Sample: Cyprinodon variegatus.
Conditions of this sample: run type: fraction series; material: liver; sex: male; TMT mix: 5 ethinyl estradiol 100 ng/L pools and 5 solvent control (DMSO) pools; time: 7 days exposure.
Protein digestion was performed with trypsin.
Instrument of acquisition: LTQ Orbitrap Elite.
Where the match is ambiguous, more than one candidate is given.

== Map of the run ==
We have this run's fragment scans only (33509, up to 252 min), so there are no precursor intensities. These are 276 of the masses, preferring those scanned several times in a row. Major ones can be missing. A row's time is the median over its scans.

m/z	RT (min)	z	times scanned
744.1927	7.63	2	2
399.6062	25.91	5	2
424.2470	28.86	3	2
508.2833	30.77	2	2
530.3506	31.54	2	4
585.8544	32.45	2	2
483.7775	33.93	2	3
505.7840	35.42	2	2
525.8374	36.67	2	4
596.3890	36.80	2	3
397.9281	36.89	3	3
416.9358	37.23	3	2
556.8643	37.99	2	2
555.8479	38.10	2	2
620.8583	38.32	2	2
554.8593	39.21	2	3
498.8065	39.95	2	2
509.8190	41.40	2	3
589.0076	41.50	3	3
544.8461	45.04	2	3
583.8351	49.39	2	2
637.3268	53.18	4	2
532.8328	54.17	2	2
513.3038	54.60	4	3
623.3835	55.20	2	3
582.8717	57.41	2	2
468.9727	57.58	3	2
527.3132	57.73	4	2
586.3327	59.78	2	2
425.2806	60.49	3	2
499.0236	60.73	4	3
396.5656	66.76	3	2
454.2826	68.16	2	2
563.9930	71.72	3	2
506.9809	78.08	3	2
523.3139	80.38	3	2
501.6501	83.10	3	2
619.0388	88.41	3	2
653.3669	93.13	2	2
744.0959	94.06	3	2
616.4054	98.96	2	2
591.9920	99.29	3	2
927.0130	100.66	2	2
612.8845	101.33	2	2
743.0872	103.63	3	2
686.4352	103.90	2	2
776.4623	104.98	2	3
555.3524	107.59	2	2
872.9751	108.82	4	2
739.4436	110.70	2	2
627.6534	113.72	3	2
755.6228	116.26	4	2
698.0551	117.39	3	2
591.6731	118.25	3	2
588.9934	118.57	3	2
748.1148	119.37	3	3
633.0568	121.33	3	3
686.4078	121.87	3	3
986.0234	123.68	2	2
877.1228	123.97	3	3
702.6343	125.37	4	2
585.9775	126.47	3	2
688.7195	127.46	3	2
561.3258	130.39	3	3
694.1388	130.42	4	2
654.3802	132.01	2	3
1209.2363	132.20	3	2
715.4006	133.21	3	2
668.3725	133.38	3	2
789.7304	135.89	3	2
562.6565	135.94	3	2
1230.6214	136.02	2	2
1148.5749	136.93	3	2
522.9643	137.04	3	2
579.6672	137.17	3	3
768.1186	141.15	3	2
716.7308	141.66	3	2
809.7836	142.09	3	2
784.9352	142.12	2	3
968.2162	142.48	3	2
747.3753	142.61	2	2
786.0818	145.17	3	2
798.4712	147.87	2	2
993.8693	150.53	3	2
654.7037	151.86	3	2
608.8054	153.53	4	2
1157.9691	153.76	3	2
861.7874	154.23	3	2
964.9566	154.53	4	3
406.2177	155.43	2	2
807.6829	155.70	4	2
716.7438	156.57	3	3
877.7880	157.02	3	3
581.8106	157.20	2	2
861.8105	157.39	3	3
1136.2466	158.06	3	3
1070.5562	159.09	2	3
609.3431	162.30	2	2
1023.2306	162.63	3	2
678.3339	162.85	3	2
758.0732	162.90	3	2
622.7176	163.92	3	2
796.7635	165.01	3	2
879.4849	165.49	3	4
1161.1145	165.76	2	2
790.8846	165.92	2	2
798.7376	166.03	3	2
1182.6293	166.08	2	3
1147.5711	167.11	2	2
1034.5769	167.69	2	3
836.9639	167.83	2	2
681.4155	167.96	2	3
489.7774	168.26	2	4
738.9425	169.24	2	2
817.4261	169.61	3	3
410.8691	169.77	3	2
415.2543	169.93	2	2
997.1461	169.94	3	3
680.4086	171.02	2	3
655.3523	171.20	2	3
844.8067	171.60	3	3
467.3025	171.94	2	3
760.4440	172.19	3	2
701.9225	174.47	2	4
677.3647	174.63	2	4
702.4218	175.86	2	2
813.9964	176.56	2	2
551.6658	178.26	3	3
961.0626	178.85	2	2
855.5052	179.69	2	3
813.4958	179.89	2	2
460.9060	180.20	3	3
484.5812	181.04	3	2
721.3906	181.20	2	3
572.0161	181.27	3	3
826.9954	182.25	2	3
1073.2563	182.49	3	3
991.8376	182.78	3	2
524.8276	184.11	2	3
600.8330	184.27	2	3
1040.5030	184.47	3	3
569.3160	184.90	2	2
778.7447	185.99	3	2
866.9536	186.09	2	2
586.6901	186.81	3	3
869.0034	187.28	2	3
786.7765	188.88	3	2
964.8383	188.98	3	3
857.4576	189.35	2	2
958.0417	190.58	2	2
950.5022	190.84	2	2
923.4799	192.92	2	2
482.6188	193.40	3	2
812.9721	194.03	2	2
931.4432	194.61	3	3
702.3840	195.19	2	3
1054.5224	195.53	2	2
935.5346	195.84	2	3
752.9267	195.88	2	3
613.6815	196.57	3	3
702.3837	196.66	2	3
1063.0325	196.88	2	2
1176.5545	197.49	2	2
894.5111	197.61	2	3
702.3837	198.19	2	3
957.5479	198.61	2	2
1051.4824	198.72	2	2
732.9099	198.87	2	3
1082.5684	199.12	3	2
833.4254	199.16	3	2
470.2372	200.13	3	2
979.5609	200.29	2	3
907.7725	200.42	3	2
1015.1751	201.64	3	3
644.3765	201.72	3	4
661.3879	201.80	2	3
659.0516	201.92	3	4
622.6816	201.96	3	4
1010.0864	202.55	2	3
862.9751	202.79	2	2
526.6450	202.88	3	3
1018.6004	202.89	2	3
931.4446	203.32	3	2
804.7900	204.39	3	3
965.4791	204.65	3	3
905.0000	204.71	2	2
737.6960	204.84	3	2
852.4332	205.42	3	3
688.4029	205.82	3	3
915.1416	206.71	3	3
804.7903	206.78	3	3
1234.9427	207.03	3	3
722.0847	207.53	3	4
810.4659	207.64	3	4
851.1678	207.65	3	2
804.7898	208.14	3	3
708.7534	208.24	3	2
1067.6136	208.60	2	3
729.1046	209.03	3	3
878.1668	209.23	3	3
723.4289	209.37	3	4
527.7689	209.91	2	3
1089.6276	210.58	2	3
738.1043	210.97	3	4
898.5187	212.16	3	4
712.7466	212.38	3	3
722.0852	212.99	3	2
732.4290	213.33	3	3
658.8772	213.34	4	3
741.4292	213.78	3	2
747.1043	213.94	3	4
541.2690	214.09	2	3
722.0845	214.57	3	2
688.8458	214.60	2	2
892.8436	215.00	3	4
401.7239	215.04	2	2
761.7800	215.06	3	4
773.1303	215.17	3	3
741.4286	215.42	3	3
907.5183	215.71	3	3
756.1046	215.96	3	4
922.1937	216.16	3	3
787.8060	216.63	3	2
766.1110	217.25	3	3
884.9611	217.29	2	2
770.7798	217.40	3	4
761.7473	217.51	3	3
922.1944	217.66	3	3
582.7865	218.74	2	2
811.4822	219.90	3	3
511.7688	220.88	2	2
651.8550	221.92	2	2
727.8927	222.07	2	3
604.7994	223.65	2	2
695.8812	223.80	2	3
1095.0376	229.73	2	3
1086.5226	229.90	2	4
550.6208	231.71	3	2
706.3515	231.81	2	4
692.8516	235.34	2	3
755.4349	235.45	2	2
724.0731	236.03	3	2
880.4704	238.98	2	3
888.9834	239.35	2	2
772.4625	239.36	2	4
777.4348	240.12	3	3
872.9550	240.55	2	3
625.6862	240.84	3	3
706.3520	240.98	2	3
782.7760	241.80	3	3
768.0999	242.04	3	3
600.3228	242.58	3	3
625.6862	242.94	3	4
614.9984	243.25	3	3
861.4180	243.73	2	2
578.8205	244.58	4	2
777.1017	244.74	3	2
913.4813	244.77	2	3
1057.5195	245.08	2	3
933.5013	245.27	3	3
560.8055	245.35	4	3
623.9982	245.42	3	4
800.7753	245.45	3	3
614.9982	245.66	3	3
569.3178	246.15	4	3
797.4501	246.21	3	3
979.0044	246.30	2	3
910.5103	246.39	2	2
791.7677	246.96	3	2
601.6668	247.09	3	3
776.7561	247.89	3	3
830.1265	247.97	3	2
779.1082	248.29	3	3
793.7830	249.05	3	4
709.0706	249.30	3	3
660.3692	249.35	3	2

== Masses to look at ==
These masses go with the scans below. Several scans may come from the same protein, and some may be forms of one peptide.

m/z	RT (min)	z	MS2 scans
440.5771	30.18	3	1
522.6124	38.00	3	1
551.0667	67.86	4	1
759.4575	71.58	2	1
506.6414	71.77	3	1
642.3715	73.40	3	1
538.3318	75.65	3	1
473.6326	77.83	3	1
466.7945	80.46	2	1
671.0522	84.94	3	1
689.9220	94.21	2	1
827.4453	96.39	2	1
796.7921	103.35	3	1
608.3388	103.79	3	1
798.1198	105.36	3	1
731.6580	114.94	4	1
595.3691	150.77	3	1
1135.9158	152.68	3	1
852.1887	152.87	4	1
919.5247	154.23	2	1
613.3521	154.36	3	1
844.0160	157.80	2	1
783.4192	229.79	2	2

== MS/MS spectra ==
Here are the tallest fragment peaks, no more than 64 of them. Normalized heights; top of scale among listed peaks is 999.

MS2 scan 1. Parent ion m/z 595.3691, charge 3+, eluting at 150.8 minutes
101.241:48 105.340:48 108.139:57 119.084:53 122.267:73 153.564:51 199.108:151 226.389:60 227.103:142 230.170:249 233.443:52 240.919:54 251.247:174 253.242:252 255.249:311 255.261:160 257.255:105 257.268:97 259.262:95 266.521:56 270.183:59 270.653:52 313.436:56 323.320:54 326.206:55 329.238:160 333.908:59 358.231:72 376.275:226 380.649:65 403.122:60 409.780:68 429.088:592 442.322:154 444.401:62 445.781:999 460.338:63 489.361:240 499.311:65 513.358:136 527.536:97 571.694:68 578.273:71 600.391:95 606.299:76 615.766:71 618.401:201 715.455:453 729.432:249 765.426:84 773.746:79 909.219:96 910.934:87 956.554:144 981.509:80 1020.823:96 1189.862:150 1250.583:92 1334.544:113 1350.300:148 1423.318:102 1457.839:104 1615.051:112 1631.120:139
Sequence: [TMT6plex]-VIASELGGLPELK[TMT6plex], probability 99%
Source protein: Leucine--tRNA ligase, cytoplasmic (A0A3Q2D199)
Peak annotations:
cleaved tag: 230.170
b(1): 329.238
y(4)++: 358.231
y(1): 376.275
b(2): 442.322
y(2): 489.361
b(3): 513.358
b(4): 600.391
y(3): 618.401
y(4): 715.455
b(5): 729.432
b(8): 956.554

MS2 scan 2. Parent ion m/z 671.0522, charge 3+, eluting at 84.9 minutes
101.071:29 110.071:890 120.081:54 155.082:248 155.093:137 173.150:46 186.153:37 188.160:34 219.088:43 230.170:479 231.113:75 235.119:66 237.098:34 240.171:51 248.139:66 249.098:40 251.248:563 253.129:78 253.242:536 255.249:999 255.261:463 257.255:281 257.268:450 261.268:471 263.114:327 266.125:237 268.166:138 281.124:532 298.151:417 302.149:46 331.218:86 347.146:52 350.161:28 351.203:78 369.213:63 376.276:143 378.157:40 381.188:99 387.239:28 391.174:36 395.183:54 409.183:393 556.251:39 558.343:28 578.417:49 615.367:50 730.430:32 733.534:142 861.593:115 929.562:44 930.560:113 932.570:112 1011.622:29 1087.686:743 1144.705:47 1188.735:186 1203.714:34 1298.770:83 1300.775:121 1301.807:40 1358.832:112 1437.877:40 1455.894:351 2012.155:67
Sequence: [Acetyl]-THQFPGLTPEQK[TMT6plex]K[TMT6plex], probability 99%
Source protein: Fructose-bisphosphate aldolase (A0A3Q2GRH8)
Peak annotations:
imm Q: 101.071
imm H: 110.071
imm F: 120.081
cleaved tag: 230.170
a(2): 253.129
b(2)-H2O: 263.114
int. PGL: 268.166
b(2): 281.124
int. FPG: 302.149
int. PGLT: 369.213
y(1): 376.276
a(3): 381.188
b(3)-H2O: 391.174
b(3): 409.183
b(4): 556.251
int. EQK[TMT6plex]: 615.367
y(2): 733.534
y(3): 861.593
y(5): 1087.686
y(6): 1188.735
y(8): 1358.832
y(9)-H2O: 1437.877
y(9): 1455.894

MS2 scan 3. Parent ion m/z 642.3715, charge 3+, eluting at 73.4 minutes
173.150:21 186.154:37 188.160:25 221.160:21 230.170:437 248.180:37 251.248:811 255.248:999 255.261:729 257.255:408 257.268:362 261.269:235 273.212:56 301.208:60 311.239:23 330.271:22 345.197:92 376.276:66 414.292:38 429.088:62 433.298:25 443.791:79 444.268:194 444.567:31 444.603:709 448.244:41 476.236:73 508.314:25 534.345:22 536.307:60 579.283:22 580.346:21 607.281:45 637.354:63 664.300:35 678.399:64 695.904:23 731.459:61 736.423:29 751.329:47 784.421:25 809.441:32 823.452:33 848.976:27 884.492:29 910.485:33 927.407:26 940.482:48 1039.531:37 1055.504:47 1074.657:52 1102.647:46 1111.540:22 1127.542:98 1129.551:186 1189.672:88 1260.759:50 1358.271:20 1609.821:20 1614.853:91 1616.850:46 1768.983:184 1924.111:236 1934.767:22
Sequence: [TMT6plex]-ALK[TMT6plex]DESSVTC[Carbamidomethyl]K[TMT6plex], probability 90%
Source protein: Huntingtin (A0A3Q2D0P4)
Peak annotations:
cleaved tag: 230.170
a(1): 273.212
b(1): 301.208
y(1): 376.276
b(2): 414.292
b(4)++: 443.791
b(5)++: 508.314
y(2): 536.307
y(3): 637.354
y(4): 736.423
y(5): 823.452
y(6): 910.485
y(7): 1039.531
a(6): 1074.657
b(6): 1102.647
Further peaks fit a co-eluting peptide: [TMT6plex]-DMMGSTGK[TMT6plex], 2+, precursor 642.84. Ions: y(2) 433.298, b(2) 476.236, y(3) 534.345, b(3) 607.281, b(4) 664.300, y(5) 678.399, b(5) 751.329, y(6) 809.441, y(7) 940.482

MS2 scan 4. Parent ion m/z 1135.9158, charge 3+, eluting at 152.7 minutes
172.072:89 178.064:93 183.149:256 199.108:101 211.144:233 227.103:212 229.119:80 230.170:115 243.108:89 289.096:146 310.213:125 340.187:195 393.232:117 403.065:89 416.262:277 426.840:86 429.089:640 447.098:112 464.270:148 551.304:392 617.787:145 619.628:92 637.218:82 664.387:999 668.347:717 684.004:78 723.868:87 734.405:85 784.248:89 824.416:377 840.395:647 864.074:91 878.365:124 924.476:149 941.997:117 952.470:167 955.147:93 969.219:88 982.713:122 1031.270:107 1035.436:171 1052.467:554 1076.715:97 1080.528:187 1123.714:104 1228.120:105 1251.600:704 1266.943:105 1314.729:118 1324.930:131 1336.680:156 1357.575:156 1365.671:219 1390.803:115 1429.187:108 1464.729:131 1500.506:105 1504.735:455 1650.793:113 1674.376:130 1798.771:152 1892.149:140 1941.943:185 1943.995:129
Sequence: [TMT6plex]-YASIC[Carbamidomethyl]QQNGLVPIVEPEILPDGDHDLQR, probability 90%
Source protein: Fructose-bisphosphate aldolase (A0A3Q2GRH8)
Peak annotations:
int. NG: 172.072
int. PI-CO: 183.149
int. EP-CO: 199.108
int. PI: 211.144
int. EP: 227.103
int. VE: 229.119
cleaved tag: 230.170
int. QN: 243.108
int. C[Carbamidomethyl]Q: 289.096
int. LVP: 310.213
int. PEI: 340.187
b(1): 393.232
y(3): 416.262
b(2): 464.270
b(3): 551.304
int. PDGDHD: 637.218
b(4): 664.387
y(5): 668.347
b(5): 824.416
y(7): 840.395
a(6): 924.476
b(6): 952.470
y(9)-NH3: 1035.436
y(9): 1052.467
b(7): 1080.528
b(9): 1251.600
y(13): 1504.735

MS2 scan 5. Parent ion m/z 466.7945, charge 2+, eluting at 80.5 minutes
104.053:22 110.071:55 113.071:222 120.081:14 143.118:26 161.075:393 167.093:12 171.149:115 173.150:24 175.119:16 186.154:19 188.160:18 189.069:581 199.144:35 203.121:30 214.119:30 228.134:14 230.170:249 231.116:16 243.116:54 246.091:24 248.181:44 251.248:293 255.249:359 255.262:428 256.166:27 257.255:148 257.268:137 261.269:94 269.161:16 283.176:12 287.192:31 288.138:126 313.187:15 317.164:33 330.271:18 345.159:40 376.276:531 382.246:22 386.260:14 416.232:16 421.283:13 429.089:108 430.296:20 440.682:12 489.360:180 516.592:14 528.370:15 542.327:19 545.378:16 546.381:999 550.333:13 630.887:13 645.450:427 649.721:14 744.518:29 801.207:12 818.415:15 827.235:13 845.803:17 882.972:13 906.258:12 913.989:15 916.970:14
Sequence: GMVVGIK[TMT6plex], probability 95%
Source protein: Fructose-bisphosphate aldolase (A0A3Q2GRH8)
Peak annotations:
imm M: 104.053
a(2): 161.075
int. VV-CO: 171.149
b(2): 189.069
int. VV: 199.144
int. MV-CO: 203.121
cleaved tag: 230.170
int. MV: 231.116
int. VVG: 256.166
b(3): 288.138
y(1): 376.276
y(2): 489.360
y(3)-H2O: 528.370
y(3): 546.381
y(4): 645.450
y(5): 744.518

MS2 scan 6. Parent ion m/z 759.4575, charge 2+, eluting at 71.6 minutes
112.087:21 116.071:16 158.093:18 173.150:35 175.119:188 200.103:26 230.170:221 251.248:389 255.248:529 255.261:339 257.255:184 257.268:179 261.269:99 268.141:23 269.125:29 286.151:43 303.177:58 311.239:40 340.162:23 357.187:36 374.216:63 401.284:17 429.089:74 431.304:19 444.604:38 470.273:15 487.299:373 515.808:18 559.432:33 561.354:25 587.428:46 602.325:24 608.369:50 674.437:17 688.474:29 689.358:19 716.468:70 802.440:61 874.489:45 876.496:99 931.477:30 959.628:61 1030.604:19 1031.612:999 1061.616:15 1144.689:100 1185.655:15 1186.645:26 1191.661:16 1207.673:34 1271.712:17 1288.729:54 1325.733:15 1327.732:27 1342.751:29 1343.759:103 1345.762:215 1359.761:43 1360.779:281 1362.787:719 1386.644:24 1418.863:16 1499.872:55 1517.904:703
Sequence: [TMT6plex]-K[TMT6plex]ELSDIAQR, probability 99%
Source protein: Fructose-bisphosphate aldolase (A0A3Q2GRH8)
Peak annotations:
imm R-NH3: 112.087
y(1)-NH3: 158.093
y(1): 175.119
cleaved tag: 230.170
y(2)-NH3: 286.151
y(2): 303.177
y(3)-NH3: 357.187
y(3): 374.216
y(4)-NH3: 470.273
y(4): 487.299
a(1): 559.432
b(1): 587.428
y(5): 602.325
b(7)++: 608.369
a(2): 688.474
y(6): 689.358
b(2): 716.468
y(7): 802.440
y(8): 931.477
b(5): 1031.612
b(6): 1144.689
precursor: 1517.904

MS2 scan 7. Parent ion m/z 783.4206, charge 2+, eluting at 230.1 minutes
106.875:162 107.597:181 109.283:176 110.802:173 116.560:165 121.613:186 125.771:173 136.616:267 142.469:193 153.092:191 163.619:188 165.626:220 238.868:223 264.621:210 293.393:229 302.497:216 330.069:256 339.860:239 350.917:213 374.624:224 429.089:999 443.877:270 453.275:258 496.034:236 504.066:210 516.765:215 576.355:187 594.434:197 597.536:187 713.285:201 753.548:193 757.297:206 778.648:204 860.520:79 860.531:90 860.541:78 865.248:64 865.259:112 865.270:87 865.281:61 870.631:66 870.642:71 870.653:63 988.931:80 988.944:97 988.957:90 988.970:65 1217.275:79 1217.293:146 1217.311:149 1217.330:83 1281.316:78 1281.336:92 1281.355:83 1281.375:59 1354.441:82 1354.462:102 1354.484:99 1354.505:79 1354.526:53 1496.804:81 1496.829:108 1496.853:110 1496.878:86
Sequence: no confident match

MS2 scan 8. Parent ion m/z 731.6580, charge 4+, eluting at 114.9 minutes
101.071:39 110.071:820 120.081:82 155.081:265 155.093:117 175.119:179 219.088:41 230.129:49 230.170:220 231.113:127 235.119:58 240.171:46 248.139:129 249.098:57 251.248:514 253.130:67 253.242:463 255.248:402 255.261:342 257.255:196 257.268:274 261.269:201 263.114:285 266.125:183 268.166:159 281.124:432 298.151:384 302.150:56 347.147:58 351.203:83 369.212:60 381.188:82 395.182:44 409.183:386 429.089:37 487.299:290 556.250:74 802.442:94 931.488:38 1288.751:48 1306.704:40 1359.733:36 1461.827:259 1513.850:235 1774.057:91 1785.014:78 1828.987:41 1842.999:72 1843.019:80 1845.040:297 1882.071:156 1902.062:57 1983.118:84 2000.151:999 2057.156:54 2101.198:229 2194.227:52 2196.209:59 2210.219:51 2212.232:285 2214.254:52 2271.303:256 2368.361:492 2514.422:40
Compared with scan 2, the neutral mass is about 912.47 Da heavier. Shared peaks include that scan's b(2), b(3) and b(4). Shifted by that mass: scan 2's y(1) to 1288.751 (y(9) here), y(3) to 1774.057 (y(11) here), y(5) to 2000.151 (y(13) here), y(6) to 2101.198 (y(14) here), y(8) to 2271.303 (y(16) here).
Sequence: [Acetyl]-THQFPGLTPEQK[TMT6plex]K[TMT6plex]ELSDIAQR, probability 99%
Source protein: Fructose-bisphosphate aldolase (A0A3Q2GRH8)
Peak annotations:
imm Q: 101.071
imm H: 110.071
imm F: 120.081
int. PG: 155.081
y(1): 175.119
cleaved tag: 230.170
a(2): 253.130
b(2)-H2O: 263.114
int. HQ: 266.125
int. PGL: 268.166
b(2): 281.124
int. FPG: 302.150
int. PGLT: 369.212
a(3): 381.188
b(3): 409.183
y(4): 487.299
b(4): 556.250
y(7): 802.442
y(8): 931.488
y(9): 1288.751
y(11): 1774.057
y(13)-NH3: 1983.118
y(13): 2000.151
y(14): 2101.198
y(16): 2271.303
y(17): 2368.361

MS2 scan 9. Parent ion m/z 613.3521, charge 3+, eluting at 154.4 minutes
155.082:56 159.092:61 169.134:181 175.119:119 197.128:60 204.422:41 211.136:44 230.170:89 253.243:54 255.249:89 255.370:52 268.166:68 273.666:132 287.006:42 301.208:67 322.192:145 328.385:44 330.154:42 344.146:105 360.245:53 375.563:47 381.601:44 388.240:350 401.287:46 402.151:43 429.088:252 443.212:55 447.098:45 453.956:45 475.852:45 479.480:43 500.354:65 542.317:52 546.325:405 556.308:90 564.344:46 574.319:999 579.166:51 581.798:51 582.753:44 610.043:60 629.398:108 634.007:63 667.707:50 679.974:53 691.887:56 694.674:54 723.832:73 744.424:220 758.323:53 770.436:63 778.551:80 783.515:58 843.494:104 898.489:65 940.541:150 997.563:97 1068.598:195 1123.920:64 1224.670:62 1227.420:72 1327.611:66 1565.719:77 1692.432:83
Sequence: [TMT6plex]-ASWPVAGPVDEVLIR, probability 99%
Source protein: Leucine--tRNA ligase, cytoplasmic (A0A3Q2D199)
Peak annotations:
int. GP: 155.082
imm W: 159.092
int. PV-CO: 169.134
y(1): 175.119
int. PV: 197.128
cleaved tag: 230.170
int. PVA: 268.166
b(1): 301.208
int. VDE: 344.146
a(2): 360.245
b(2): 388.240
y(3): 401.287
int. VDEV: 443.212
y(4): 500.354
a(3): 546.325
b(3)-H2O: 556.308
b(3): 574.319
y(5): 629.398
y(6): 744.424
b(5): 770.436
y(7): 843.494
b(7): 898.489
y(8): 940.541
y(9): 997.563
y(10): 1068.598

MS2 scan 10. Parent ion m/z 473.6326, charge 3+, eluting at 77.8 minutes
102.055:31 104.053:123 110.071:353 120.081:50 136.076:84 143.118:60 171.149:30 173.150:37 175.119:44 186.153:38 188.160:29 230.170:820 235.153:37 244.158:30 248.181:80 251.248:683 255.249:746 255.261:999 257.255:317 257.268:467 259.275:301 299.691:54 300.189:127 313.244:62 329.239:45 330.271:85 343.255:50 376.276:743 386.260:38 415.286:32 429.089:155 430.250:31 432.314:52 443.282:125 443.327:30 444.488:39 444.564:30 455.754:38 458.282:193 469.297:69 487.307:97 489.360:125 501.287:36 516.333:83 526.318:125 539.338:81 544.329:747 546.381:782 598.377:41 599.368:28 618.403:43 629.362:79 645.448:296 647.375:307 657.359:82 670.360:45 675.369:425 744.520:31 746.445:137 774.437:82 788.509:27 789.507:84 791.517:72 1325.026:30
Against scan 5, this peptide measures about 486.30 Da heavier. Recurring here: that scan's y(1), y(2), y(3), y(4) and y(5). Shifted by that mass: that scan's b(2) to 675.369 (b(4) here), b(3) to 774.437 (b(5) here).
Sequence: EK[TMT6plex]GMVVGIK[TMT6plex], probability 99%
Source protein: Fructose-bisphosphate aldolase (A0A3Q2GRH8)
Peak annotations:
a(1): 102.055
imm M: 104.053
cleaved tag: 230.170
b(2)-H2O++: 235.153
b(2)++: 244.158
y(1): 376.276
y(7)-NH3++: 458.282
b(2)-H2O: 469.297
b(2): 487.307
y(2): 489.360
a(3): 516.333
b(3)-H2O: 526.318
b(3): 544.329
y(3): 546.381
y(4): 645.448
a(4): 647.375
b(4)-H2O: 657.359
b(4): 675.369
y(5): 744.520
a(5): 746.445
b(5): 774.437

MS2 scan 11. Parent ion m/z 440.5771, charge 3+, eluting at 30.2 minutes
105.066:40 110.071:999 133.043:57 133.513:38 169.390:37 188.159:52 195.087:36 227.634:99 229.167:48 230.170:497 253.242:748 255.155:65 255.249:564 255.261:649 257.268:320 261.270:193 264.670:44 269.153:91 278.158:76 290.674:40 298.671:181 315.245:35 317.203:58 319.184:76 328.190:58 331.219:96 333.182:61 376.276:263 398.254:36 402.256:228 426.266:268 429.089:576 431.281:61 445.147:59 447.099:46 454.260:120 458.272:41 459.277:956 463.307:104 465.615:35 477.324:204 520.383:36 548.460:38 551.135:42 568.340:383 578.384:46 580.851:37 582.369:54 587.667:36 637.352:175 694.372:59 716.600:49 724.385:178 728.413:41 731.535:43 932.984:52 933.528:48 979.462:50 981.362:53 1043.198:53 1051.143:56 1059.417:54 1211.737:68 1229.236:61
Sequence: [TMT6plex]-TAGHSC[Carbamidomethyl]TK[TMT6plex], probability 99%
Source protein: Fructose-bisphosphate aldolase (A0A3Q2GRH8)
Peak annotations:
imm H: 110.071
imm C(cam): 133.043
cleaved tag: 230.170
b(4)++: 298.671
y(3)++: 319.184
b(1): 331.219
b(5)-H2O++: 333.182
y(1): 376.276
b(2): 402.256
a(3): 431.281
b(3): 459.277
y(2): 477.324
y(3): 637.352
y(4): 724.385

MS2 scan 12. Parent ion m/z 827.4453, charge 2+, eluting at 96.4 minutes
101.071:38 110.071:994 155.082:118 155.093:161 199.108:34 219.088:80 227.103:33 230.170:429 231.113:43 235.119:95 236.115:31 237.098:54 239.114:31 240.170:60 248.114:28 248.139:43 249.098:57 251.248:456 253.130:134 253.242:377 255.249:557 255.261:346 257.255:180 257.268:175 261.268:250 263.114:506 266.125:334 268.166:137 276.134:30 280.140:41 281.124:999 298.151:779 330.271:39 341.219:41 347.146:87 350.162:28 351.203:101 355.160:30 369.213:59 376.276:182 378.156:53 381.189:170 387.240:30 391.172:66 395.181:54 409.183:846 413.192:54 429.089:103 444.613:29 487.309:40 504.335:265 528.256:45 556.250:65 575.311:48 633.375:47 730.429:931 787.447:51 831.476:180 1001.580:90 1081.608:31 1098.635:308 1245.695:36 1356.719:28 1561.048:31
Against scan 2, this peptide measures about 357.26 Da lighter. The peaks in common include scan 2's b(2), b(3), b(4) and y(1). Shifted by that mass: that scan's y(3) to 504.335 (y(2) here), y(5) to 730.429 (y(4) here), y(6) to 831.476 (y(5) here), y(8) to 1001.580 (y(7) here), y(9) to 1098.635 (y(8) here).
Sequence: [Acetyl]-THQFPGLTPEQK[TMT6plex], probability 99%
Source protein: Fructose-bisphosphate aldolase (A0A3Q2GRH8)
Peak annotations:
imm Q: 101.071
imm H: 110.071
int. PG: 155.082
int. TP: 199.108
int. PE: 227.103
cleaved tag: 230.170
int. QF-CO: 248.139
a(2): 253.130
b(2)-H2O: 263.114
int. HQ: 266.125
int. PGL: 268.166
int. QF: 276.134
b(2): 281.124
int. PEQ: 355.160
int. PGLT: 369.213
y(1): 376.276
a(3): 381.189
b(3)-H2O: 391.172
b(3): 409.183
int. HQF: 413.192
y(2)-NH3: 487.309
y(2): 504.335
a(4): 528.256
b(4): 556.250
y(3): 633.375
y(4): 730.429
y(5): 831.476
y(7): 1001.580
y(8)-NH3: 1081.608
y(8): 1098.635
y(9): 1245.695

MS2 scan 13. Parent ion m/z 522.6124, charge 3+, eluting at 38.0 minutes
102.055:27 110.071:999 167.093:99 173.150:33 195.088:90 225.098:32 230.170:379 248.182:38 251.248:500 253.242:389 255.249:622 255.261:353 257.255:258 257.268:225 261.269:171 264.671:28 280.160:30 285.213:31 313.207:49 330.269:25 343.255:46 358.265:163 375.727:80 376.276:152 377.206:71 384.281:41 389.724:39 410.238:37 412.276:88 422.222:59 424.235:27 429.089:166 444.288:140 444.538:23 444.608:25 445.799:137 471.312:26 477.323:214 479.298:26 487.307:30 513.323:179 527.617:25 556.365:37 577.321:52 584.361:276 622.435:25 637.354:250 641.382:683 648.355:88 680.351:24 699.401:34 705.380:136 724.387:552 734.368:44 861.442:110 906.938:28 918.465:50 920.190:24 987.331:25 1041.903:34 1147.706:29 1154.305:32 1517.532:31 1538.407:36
Relative to scan 11, the neutral mass is about 246.11 Da heavier. The peaks in common include that scan's y(1), y(2), y(3) and y(4). Shifted by that mass: that scan's b(1) to 577.321 (b(3) here), b(2) to 648.355 (b(4) here), b(3) to 705.380 (b(5) here).
Sequence: [TMT6plex]-M[Oxidation]VTAGHSC[Carbamidomethyl]TK[TMT6plex], probability 99%
Source protein: Fructose-bisphosphate aldolase (A0A3Q2GRH8)
Peak annotations:
imm H: 110.071
cleaved tag: 230.170
y(1)-H2O: 358.265
y(1): 376.276
b(1): 377.206
b(2)-CH4SO: 412.276
y(5)-H2O++: 422.222
y(2): 477.323
b(3)-CH4SO: 513.323
b(3): 577.321
b(4)-CH4SO: 584.361
y(3): 637.354
b(5)-CH4SO: 641.382
b(4): 648.355
b(5): 705.380
y(4): 724.387
y(5): 861.442
y(6): 918.465

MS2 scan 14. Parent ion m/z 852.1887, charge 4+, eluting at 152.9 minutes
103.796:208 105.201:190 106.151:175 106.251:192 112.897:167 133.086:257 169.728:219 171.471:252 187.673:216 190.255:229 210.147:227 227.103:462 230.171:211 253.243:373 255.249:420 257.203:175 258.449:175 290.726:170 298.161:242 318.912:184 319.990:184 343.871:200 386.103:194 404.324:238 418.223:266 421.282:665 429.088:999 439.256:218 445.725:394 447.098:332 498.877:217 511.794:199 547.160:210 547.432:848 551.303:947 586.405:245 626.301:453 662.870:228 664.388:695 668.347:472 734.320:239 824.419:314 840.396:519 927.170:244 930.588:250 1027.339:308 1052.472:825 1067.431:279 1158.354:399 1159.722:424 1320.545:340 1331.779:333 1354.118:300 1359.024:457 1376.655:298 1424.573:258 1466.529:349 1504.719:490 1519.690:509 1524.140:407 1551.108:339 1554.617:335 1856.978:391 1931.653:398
Same neutral mass as scan 4, in a different charge state and at about the same time. Recurring here: that scan's b(3), b(4), b(5), y(5), y(7) and y(9).
Sequence: [TMT6plex]-YASIC[Carbamidomethyl]QQNGLVPIVEPEILPDGDHDLQR, probability 90%
Source protein: Fructose-bisphosphate aldolase (A0A3Q2GRH8)
Peak annotations:
cleaved tag: 230.171
b(3): 551.303
b(4): 664.388
y(5): 668.347
b(5): 824.419
y(7): 840.396
y(9): 1052.472

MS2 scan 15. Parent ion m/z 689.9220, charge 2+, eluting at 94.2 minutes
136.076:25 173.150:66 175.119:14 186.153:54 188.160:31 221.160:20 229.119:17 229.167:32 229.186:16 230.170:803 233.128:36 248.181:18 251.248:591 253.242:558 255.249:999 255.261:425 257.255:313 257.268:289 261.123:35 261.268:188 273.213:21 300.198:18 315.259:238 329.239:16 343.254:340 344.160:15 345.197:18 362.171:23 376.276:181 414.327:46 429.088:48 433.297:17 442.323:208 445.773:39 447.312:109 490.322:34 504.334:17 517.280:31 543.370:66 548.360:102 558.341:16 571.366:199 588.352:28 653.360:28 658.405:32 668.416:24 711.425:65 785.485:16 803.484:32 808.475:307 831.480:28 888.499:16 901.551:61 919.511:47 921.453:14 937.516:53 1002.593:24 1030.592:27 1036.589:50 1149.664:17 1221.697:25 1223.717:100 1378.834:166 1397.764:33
Sequence: [TMT6plex]-IVEPYTAK[TMT6plex], probability 99%
Source protein: Leucine--tRNA ligase, cytoplasmic (A0A3Q2D199)
Peak annotations:
imm Y: 136.076
cleaved tag: 230.170
a(1): 315.259
b(1): 343.254
int. PYT-H2O: 344.160
int. PYT: 362.171
y(1): 376.276
a(2): 414.327
b(2): 442.323
y(2): 447.312
a(3): 543.370
y(3): 548.360
b(3): 571.366
b(4): 668.416
y(4): 711.425
a(5): 803.484
y(5): 808.475
b(5): 831.480
y(6)-H2O: 919.511
y(6): 937.516
y(7): 1036.589
precursor: 1378.834

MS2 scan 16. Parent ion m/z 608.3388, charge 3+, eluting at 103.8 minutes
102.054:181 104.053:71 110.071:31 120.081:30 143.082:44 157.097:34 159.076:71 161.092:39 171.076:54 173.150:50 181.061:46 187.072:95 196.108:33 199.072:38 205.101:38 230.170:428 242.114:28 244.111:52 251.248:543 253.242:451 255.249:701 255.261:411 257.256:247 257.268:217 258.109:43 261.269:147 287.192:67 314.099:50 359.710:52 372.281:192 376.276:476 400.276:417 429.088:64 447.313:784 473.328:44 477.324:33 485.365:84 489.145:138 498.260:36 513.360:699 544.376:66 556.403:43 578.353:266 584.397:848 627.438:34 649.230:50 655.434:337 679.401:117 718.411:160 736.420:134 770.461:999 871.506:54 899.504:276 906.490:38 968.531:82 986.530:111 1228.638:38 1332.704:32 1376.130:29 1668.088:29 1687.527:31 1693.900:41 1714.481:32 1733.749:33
Sequence: [TMT6plex]-GILAADESTGTMAK[TMT6plex], probability 99%
Source protein: Fructose-bisphosphate aldolase (A0A3Q2GRH8)
Peak annotations:
imm E: 102.054
imm M: 104.053
int. AA: 143.082
int. TG: 159.076
int. AD: 187.072
cleaved tag: 230.170
int. AAD: 258.109
b(1): 287.192
y(5)-H2O++: 359.710
a(2): 372.281
y(1): 376.276
b(2): 400.276
y(2): 447.313
a(3): 485.365
b(3): 513.360
a(4): 556.403
y(3): 578.353
b(4): 584.397
a(5): 627.438
b(5): 655.434
y(4): 679.401
y(5)-H2O: 718.411
y(5): 736.420
b(6): 770.461
a(7): 871.506
b(7): 899.504
y(7)-H2O: 906.490
b(8)-H2O: 968.531
b(8): 986.530

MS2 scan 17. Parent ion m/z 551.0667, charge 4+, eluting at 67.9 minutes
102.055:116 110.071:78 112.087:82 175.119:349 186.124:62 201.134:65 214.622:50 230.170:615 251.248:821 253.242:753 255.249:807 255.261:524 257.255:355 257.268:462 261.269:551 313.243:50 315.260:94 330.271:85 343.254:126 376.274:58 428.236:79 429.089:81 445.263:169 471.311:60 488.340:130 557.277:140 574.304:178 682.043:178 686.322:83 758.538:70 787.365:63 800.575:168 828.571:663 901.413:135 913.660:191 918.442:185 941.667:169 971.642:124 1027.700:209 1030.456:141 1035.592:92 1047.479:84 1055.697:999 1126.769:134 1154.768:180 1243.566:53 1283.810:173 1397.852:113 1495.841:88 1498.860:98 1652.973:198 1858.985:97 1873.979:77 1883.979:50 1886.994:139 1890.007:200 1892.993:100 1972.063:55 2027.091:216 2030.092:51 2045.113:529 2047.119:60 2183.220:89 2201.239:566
Sequence: [TMT6plex]-LQK[TMT6plex]INVENTEENRR, probability 99%
Source protein: Fructose-bisphosphate aldolase (A0A3Q2GRH8)
Peak annotations:
imm E: 102.055
imm R-NH3: 112.087
y(1): 175.119
y(3)-NH3++: 214.622
cleaved tag: 230.170
a(1): 315.260
b(1): 343.254
y(3)-NH3: 428.236
y(3): 445.263
b(2): 471.311
y(4)-NH3: 557.277
y(4): 574.304
y(5)-NH3: 686.322
y(6)-NH3: 787.365
a(3): 800.575
b(3): 828.571
y(7)-NH3: 901.413
y(7): 918.442
a(5): 1027.700
y(8)-NH3: 1030.456
y(8): 1047.479
b(5): 1055.697
a(6): 1126.769
b(6): 1154.768
y(10)-NH3: 1243.566
b(7): 1283.810
b(8): 1397.852
y(13): 1858.985
precursor: 2201.239

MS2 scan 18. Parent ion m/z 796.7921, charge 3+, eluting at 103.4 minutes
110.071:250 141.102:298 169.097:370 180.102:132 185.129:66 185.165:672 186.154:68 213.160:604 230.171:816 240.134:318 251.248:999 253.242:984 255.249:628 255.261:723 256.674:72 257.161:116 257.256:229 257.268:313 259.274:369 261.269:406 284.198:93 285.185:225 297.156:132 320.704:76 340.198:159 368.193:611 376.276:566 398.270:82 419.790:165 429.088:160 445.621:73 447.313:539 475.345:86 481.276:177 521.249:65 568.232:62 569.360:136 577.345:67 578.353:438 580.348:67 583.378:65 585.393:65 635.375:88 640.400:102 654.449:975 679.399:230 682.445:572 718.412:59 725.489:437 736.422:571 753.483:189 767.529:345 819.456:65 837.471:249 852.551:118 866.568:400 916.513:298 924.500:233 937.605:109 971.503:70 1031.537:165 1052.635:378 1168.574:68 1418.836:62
Compared with scan 16, this peptide measures about 565.36 Da heavier. Shared peaks include scan 16's y(1), y(2), y(3), y(4) and y(5). Moved by the same mass: that scan's b(1) to 852.551 (b(7) here).
Sequence: IVAPGK[TMT6plex]GILAADESTGTMAK[TMT6plex], probability 99%
Source protein: Fructose-bisphosphate aldolase (A0A3Q2GRH8)
Peak annotations:
a(2): 185.165
b(2): 213.160
cleaved tag: 230.171
b(3): 284.198
y(1): 376.276
b(6)++: 398.270
y(2): 447.313
int. PGK[TMT6plex]G: 569.360
y(3): 578.353
int. APGK[TMT6plex]: 583.378
int. GK[TMT6plex]GI: 585.393
y(4): 679.399
int. PGK[TMT6plex]GI: 682.445
y(5)-H2O: 718.412
y(5): 736.422
y(6)-H2O: 819.456
y(6): 837.471
b(7): 852.551
y(7): 924.500
y(9): 1168.574

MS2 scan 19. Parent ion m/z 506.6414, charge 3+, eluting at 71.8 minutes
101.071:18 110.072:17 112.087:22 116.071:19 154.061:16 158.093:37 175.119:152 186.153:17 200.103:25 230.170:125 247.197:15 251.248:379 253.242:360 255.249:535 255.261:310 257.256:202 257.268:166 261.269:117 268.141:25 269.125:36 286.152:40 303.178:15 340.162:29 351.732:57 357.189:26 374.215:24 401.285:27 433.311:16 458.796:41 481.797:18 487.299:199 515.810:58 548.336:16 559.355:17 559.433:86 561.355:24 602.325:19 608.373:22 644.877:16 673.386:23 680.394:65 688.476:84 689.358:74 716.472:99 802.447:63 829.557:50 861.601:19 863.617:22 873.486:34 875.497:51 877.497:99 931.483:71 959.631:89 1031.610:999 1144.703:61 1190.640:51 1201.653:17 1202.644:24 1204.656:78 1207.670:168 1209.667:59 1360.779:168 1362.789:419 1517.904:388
Same neutral mass as scan 6, in a different charge state and at about the same time. Shared peaks include scan 6's y(1), y(2), y(3), y(4), y(5), y(6), y(7) and y(8).
Sequence: [TMT6plex]-K[TMT6plex]ELSDIAQR, probability 99%
Source protein: Fructose-bisphosphate aldolase (A0A3Q2GRH8)
Peak annotations:
imm Q: 101.071
imm R-NH3: 112.087
y(1)-NH3: 158.093
y(1): 175.119
cleaved tag: 230.170
y(2)-NH3: 286.152
y(2): 303.178
y(3)-NH3: 357.189
y(3): 374.215
b(4)++: 458.796
y(4): 487.299
a(1): 559.433
y(5): 602.325
b(7)++: 608.373
a(2): 688.476
y(6): 689.358
b(2): 716.472
y(7): 802.447
b(3): 829.557
y(8): 931.483
b(5): 1031.610
b(6): 1144.703
precursor: 1517.904

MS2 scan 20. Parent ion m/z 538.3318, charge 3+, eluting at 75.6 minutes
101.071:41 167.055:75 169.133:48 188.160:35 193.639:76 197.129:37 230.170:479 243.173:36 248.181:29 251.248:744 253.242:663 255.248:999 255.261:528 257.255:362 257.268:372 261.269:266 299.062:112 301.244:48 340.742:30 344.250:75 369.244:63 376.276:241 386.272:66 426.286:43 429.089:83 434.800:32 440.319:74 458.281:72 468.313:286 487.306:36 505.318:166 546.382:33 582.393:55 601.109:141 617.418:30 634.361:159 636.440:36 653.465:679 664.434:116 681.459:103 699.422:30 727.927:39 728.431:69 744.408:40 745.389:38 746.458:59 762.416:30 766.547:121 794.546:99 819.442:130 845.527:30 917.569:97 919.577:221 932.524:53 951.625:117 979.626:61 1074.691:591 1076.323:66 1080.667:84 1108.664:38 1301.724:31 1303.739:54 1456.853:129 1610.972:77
Sequence: [TMT6plex]-RVPVLGQEEK[TMT6plex], probability 99%
Source protein: Leucine--tRNA ligase, cytoplasmic (A0A3Q2D199)
Peak annotations:
imm Q: 101.071
b(1)++: 193.639
cleaved tag: 230.170
b(2)++: 243.173
y(1): 376.276
b(1): 386.272
b(6)++: 426.286
b(2)-NH3: 468.313
y(2)-H2O: 487.306
y(2): 505.318
b(3): 582.393
y(3): 634.361
a(4): 653.465
b(4)-NH3: 664.434
b(4): 681.459
y(4)-H2O: 744.408
y(4)-NH3: 745.389
y(4): 762.416
a(5): 766.547
b(5): 794.546
y(5): 819.442
y(6): 932.524
a(7): 951.625
b(7): 979.626
a(8): 1080.667
b(8): 1108.664

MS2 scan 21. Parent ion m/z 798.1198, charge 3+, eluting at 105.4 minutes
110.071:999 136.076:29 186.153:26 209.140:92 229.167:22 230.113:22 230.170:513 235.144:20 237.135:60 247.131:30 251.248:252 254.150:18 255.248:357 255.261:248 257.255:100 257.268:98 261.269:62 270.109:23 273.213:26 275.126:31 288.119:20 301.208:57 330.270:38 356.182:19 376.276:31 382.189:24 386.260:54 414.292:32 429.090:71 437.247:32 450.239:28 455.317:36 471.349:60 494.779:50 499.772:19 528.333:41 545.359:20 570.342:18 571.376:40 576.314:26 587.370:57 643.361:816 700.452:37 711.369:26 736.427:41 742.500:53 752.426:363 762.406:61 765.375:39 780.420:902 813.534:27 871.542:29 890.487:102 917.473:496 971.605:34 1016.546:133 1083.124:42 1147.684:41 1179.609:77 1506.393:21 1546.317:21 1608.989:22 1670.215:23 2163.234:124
Sequence: [TMT6plex]-ALNDHHVYLEGTLLK[TMT6plex]PN, probability 99%
Source protein: Fructose-bisphosphate aldolase (A0A3Q2GRH8)
Peak annotations:
imm H: 110.071
imm Y: 136.076
int. HV-CO: 209.140
y(2): 230.113
cleaved tag: 230.170
int. HV: 237.135
int. HH-CO: 247.131
int. EGT-H2O: 270.109
a(1): 273.213
int. HH: 275.126
int. EGT: 288.119
b(1): 301.208
b(2): 414.292
b(6)-H2O++: 450.239
int. K[TMT6plex]P: 455.317
int. LK[TMT6plex]: 471.349
b(7)-H2O++: 499.772
b(3): 528.333
y(3)-NH3: 570.342
y(3): 587.370
b(4): 643.361
y(4): 700.452
b(10)++: 711.369
a(5): 752.426
b(5)-H2O: 762.406
b(5): 780.420
y(5): 813.534
b(6): 917.473
y(7): 971.605
b(7): 1016.546
b(8): 1179.609
b(15): 2163.234

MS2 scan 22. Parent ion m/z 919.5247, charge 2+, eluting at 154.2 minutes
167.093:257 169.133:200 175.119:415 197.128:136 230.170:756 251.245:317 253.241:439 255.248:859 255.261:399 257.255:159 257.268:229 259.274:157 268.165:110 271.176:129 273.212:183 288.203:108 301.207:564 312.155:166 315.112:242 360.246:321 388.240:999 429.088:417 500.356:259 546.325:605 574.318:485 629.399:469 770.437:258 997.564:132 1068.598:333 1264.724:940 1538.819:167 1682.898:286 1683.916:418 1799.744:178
The same neutral mass as scan 9, in a different charge state and at about the same time. Recurring here: that scan's b(2), b(3), b(5), y(1), y(4), y(5), y(9) and y(10).
Sequence: [TMT6plex]-ASWPVAGPVDEVLIR, probability 99%
Source protein: Leucine--tRNA ligase, cytoplasmic (A0A3Q2D199)
Peak annotations:
int. PV-CO: 169.133
y(1): 175.119
int. PV: 197.128
cleaved tag: 230.170
int. PVA: 268.165
y(2)-NH3: 271.176
a(1): 273.212
y(2): 288.203
b(1): 301.207
int. PVD: 312.155
a(2): 360.246
b(2): 388.240
y(4): 500.356
a(3): 546.325
b(3): 574.318
y(5): 629.399
b(5): 770.437
y(9): 997.564
y(10): 1068.598
y(12): 1264.724

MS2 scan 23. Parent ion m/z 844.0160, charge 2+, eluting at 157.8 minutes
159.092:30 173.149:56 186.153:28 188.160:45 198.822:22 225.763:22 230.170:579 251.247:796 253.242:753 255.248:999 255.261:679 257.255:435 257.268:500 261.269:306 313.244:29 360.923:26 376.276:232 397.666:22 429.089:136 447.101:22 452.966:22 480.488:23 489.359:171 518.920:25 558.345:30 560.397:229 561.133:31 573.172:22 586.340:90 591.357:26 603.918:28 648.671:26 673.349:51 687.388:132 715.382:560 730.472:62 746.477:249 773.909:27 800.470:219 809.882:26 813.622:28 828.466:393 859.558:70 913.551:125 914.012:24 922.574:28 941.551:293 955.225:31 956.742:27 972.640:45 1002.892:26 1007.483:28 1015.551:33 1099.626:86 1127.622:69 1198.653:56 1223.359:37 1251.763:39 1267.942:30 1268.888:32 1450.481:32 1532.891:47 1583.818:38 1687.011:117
Sequence: [Acetyl]-ADK[TMT6plex]ELIWALK[TMT6plex], probability 99%
Source protein: Uncharacterized protein (A0A3Q2DL12)
Peak annotations:
imm W: 159.092
cleaved tag: 230.170
y(1): 376.276
y(2): 489.359
a(3): 558.345
y(3): 560.397
b(3): 586.340
a(4): 687.388
b(4): 715.382
y(4): 746.477
a(5): 800.470
b(5): 828.466
y(5): 859.558
a(6): 913.551
b(6): 941.551
y(6): 972.640
b(7): 1127.622
precursor: 1687.011

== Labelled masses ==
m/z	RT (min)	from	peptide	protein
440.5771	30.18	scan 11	[TMT6plex]-TAGHSC[Carbamidomethyl]TK[TMT6plex]	Fructose-bisphosphate aldolase (A0A3Q2GRH8)
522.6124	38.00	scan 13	[TMT6plex]-M[Oxidation]VTAGHSC[Carbamidomethyl]TK[TMT6plex]	Fructose-bisphosphate aldolase (A0A3Q2GRH8)
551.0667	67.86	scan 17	[TMT6plex]-LQK[TMT6plex]INVENTEENRR	Fructose-bisphosphate aldolase (A0A3Q2GRH8)
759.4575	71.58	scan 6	[TMT6plex]-K[TMT6plex]ELSDIAQR	Fructose-bisphosphate aldolase (A0A3Q2GRH8)
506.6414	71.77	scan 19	[TMT6plex]-K[TMT6plex]ELSDIAQR	Fructose-bisphosphate aldolase (A0A3Q2GRH8)
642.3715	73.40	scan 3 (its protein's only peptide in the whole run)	[TMT6plex]-ALK[TMT6plex]DESSVTC[Carbamidomethyl]K[TMT6plex]	Huntingtin (A0A3Q2D0P4) (rests on one peptide)
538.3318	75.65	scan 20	[TMT6plex]-RVPVLGQEEK[TMT6plex]	Leucine--tRNA ligase, cytoplasmic (A0A3Q2D199)
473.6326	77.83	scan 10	EK[TMT6plex]GMVVGIK[TMT6plex]	Fructose-bisphosphate aldolase (A0A3Q2GRH8)
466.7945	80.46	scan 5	GMVVGIK[TMT6plex]	Fructose-bisphosphate aldolase (A0A3Q2GRH8)
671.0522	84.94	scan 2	[Acetyl]-THQFPGLTPEQK[TMT6plex]K[TMT6plex]	Fructose-bisphosphate aldolase (A0A3Q2GRH8)
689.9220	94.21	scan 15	[TMT6plex]-IVEPYTAK[TMT6plex]	Leucine--tRNA ligase, cytoplasmic (A0A3Q2D199)
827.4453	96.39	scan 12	[Acetyl]-THQFPGLTPEQK[TMT6plex]	Fructose-bisphosphate aldolase (A0A3Q2GRH8)
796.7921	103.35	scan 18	IVAPGK[TMT6plex]GILAADESTGTMAK[TMT6plex]	Fructose-bisphosphate aldolase (A0A3Q2GRH8)
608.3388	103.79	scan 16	[TMT6plex]-GILAADESTGTMAK[TMT6plex]	Fructose-bisphosphate aldolase (A0A3Q2GRH8)
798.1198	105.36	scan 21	[TMT6plex]-ALNDHHVYLEGTLLK[TMT6plex]PN	Fructose-bisphosphate aldolase (A0A3Q2GRH8)
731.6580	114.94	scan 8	[Acetyl]-THQFPGLTPEQK[TMT6plex]K[TMT6plex]ELSDIAQR	Fructose-bisphosphate aldolase (A0A3Q2GRH8)
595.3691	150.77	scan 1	[TMT6plex]-VIASELGGLPELK[TMT6plex]	Leucine--tRNA ligase, cytoplasmic (A0A3Q2D199)
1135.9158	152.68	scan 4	[TMT6plex]-YASIC[Carbamidomethyl]QQNGLVPIVEPEILPDGDHDLQR	Fructose-bisphosphate aldolase (A0A3Q2GRH8)
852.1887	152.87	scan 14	[TMT6plex]-YASIC[Carbamidomethyl]QQNGLVPIVEPEILPDGDHDLQR	Fructose-bisphosphate aldolase (A0A3Q2GRH8)
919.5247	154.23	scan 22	[TMT6plex]-ASWPVAGPVDEVLIR	Leucine--tRNA ligase, cytoplasmic (A0A3Q2D199)
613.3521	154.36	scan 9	[TMT6plex]-ASWPVAGPVDEVLIR	Leucine--tRNA ligase, cytoplasmic (A0A3Q2D199)
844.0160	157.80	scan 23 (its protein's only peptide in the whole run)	[Acetyl]-ADK[TMT6plex]ELIWALK[TMT6plex]	Uncharacterized protein (A0A3Q2DL12) (rests on one peptide)
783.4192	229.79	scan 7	no label	-

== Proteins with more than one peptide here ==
- Scans 1, 9, 15, 20 and 22: 4 peptides of Leucine--tRNA ligase, cytoplasmic (A0A3Q2D199). These scans cover residues 270-277, 889-903, 977-989 and 1133-1142 of its 1182 residues.
- Scans 2, 4, 5, 6, 8, 10, 11, 12, 13, 14, 16, 17, 18, 19 and 21: 13 peptides of Fructose-bisphosphate aldolase (A0A3Q2GRH8). These scans cover residues 2-42, 44-57, 100-108, 174-201 and 216-242 of its 364 residues.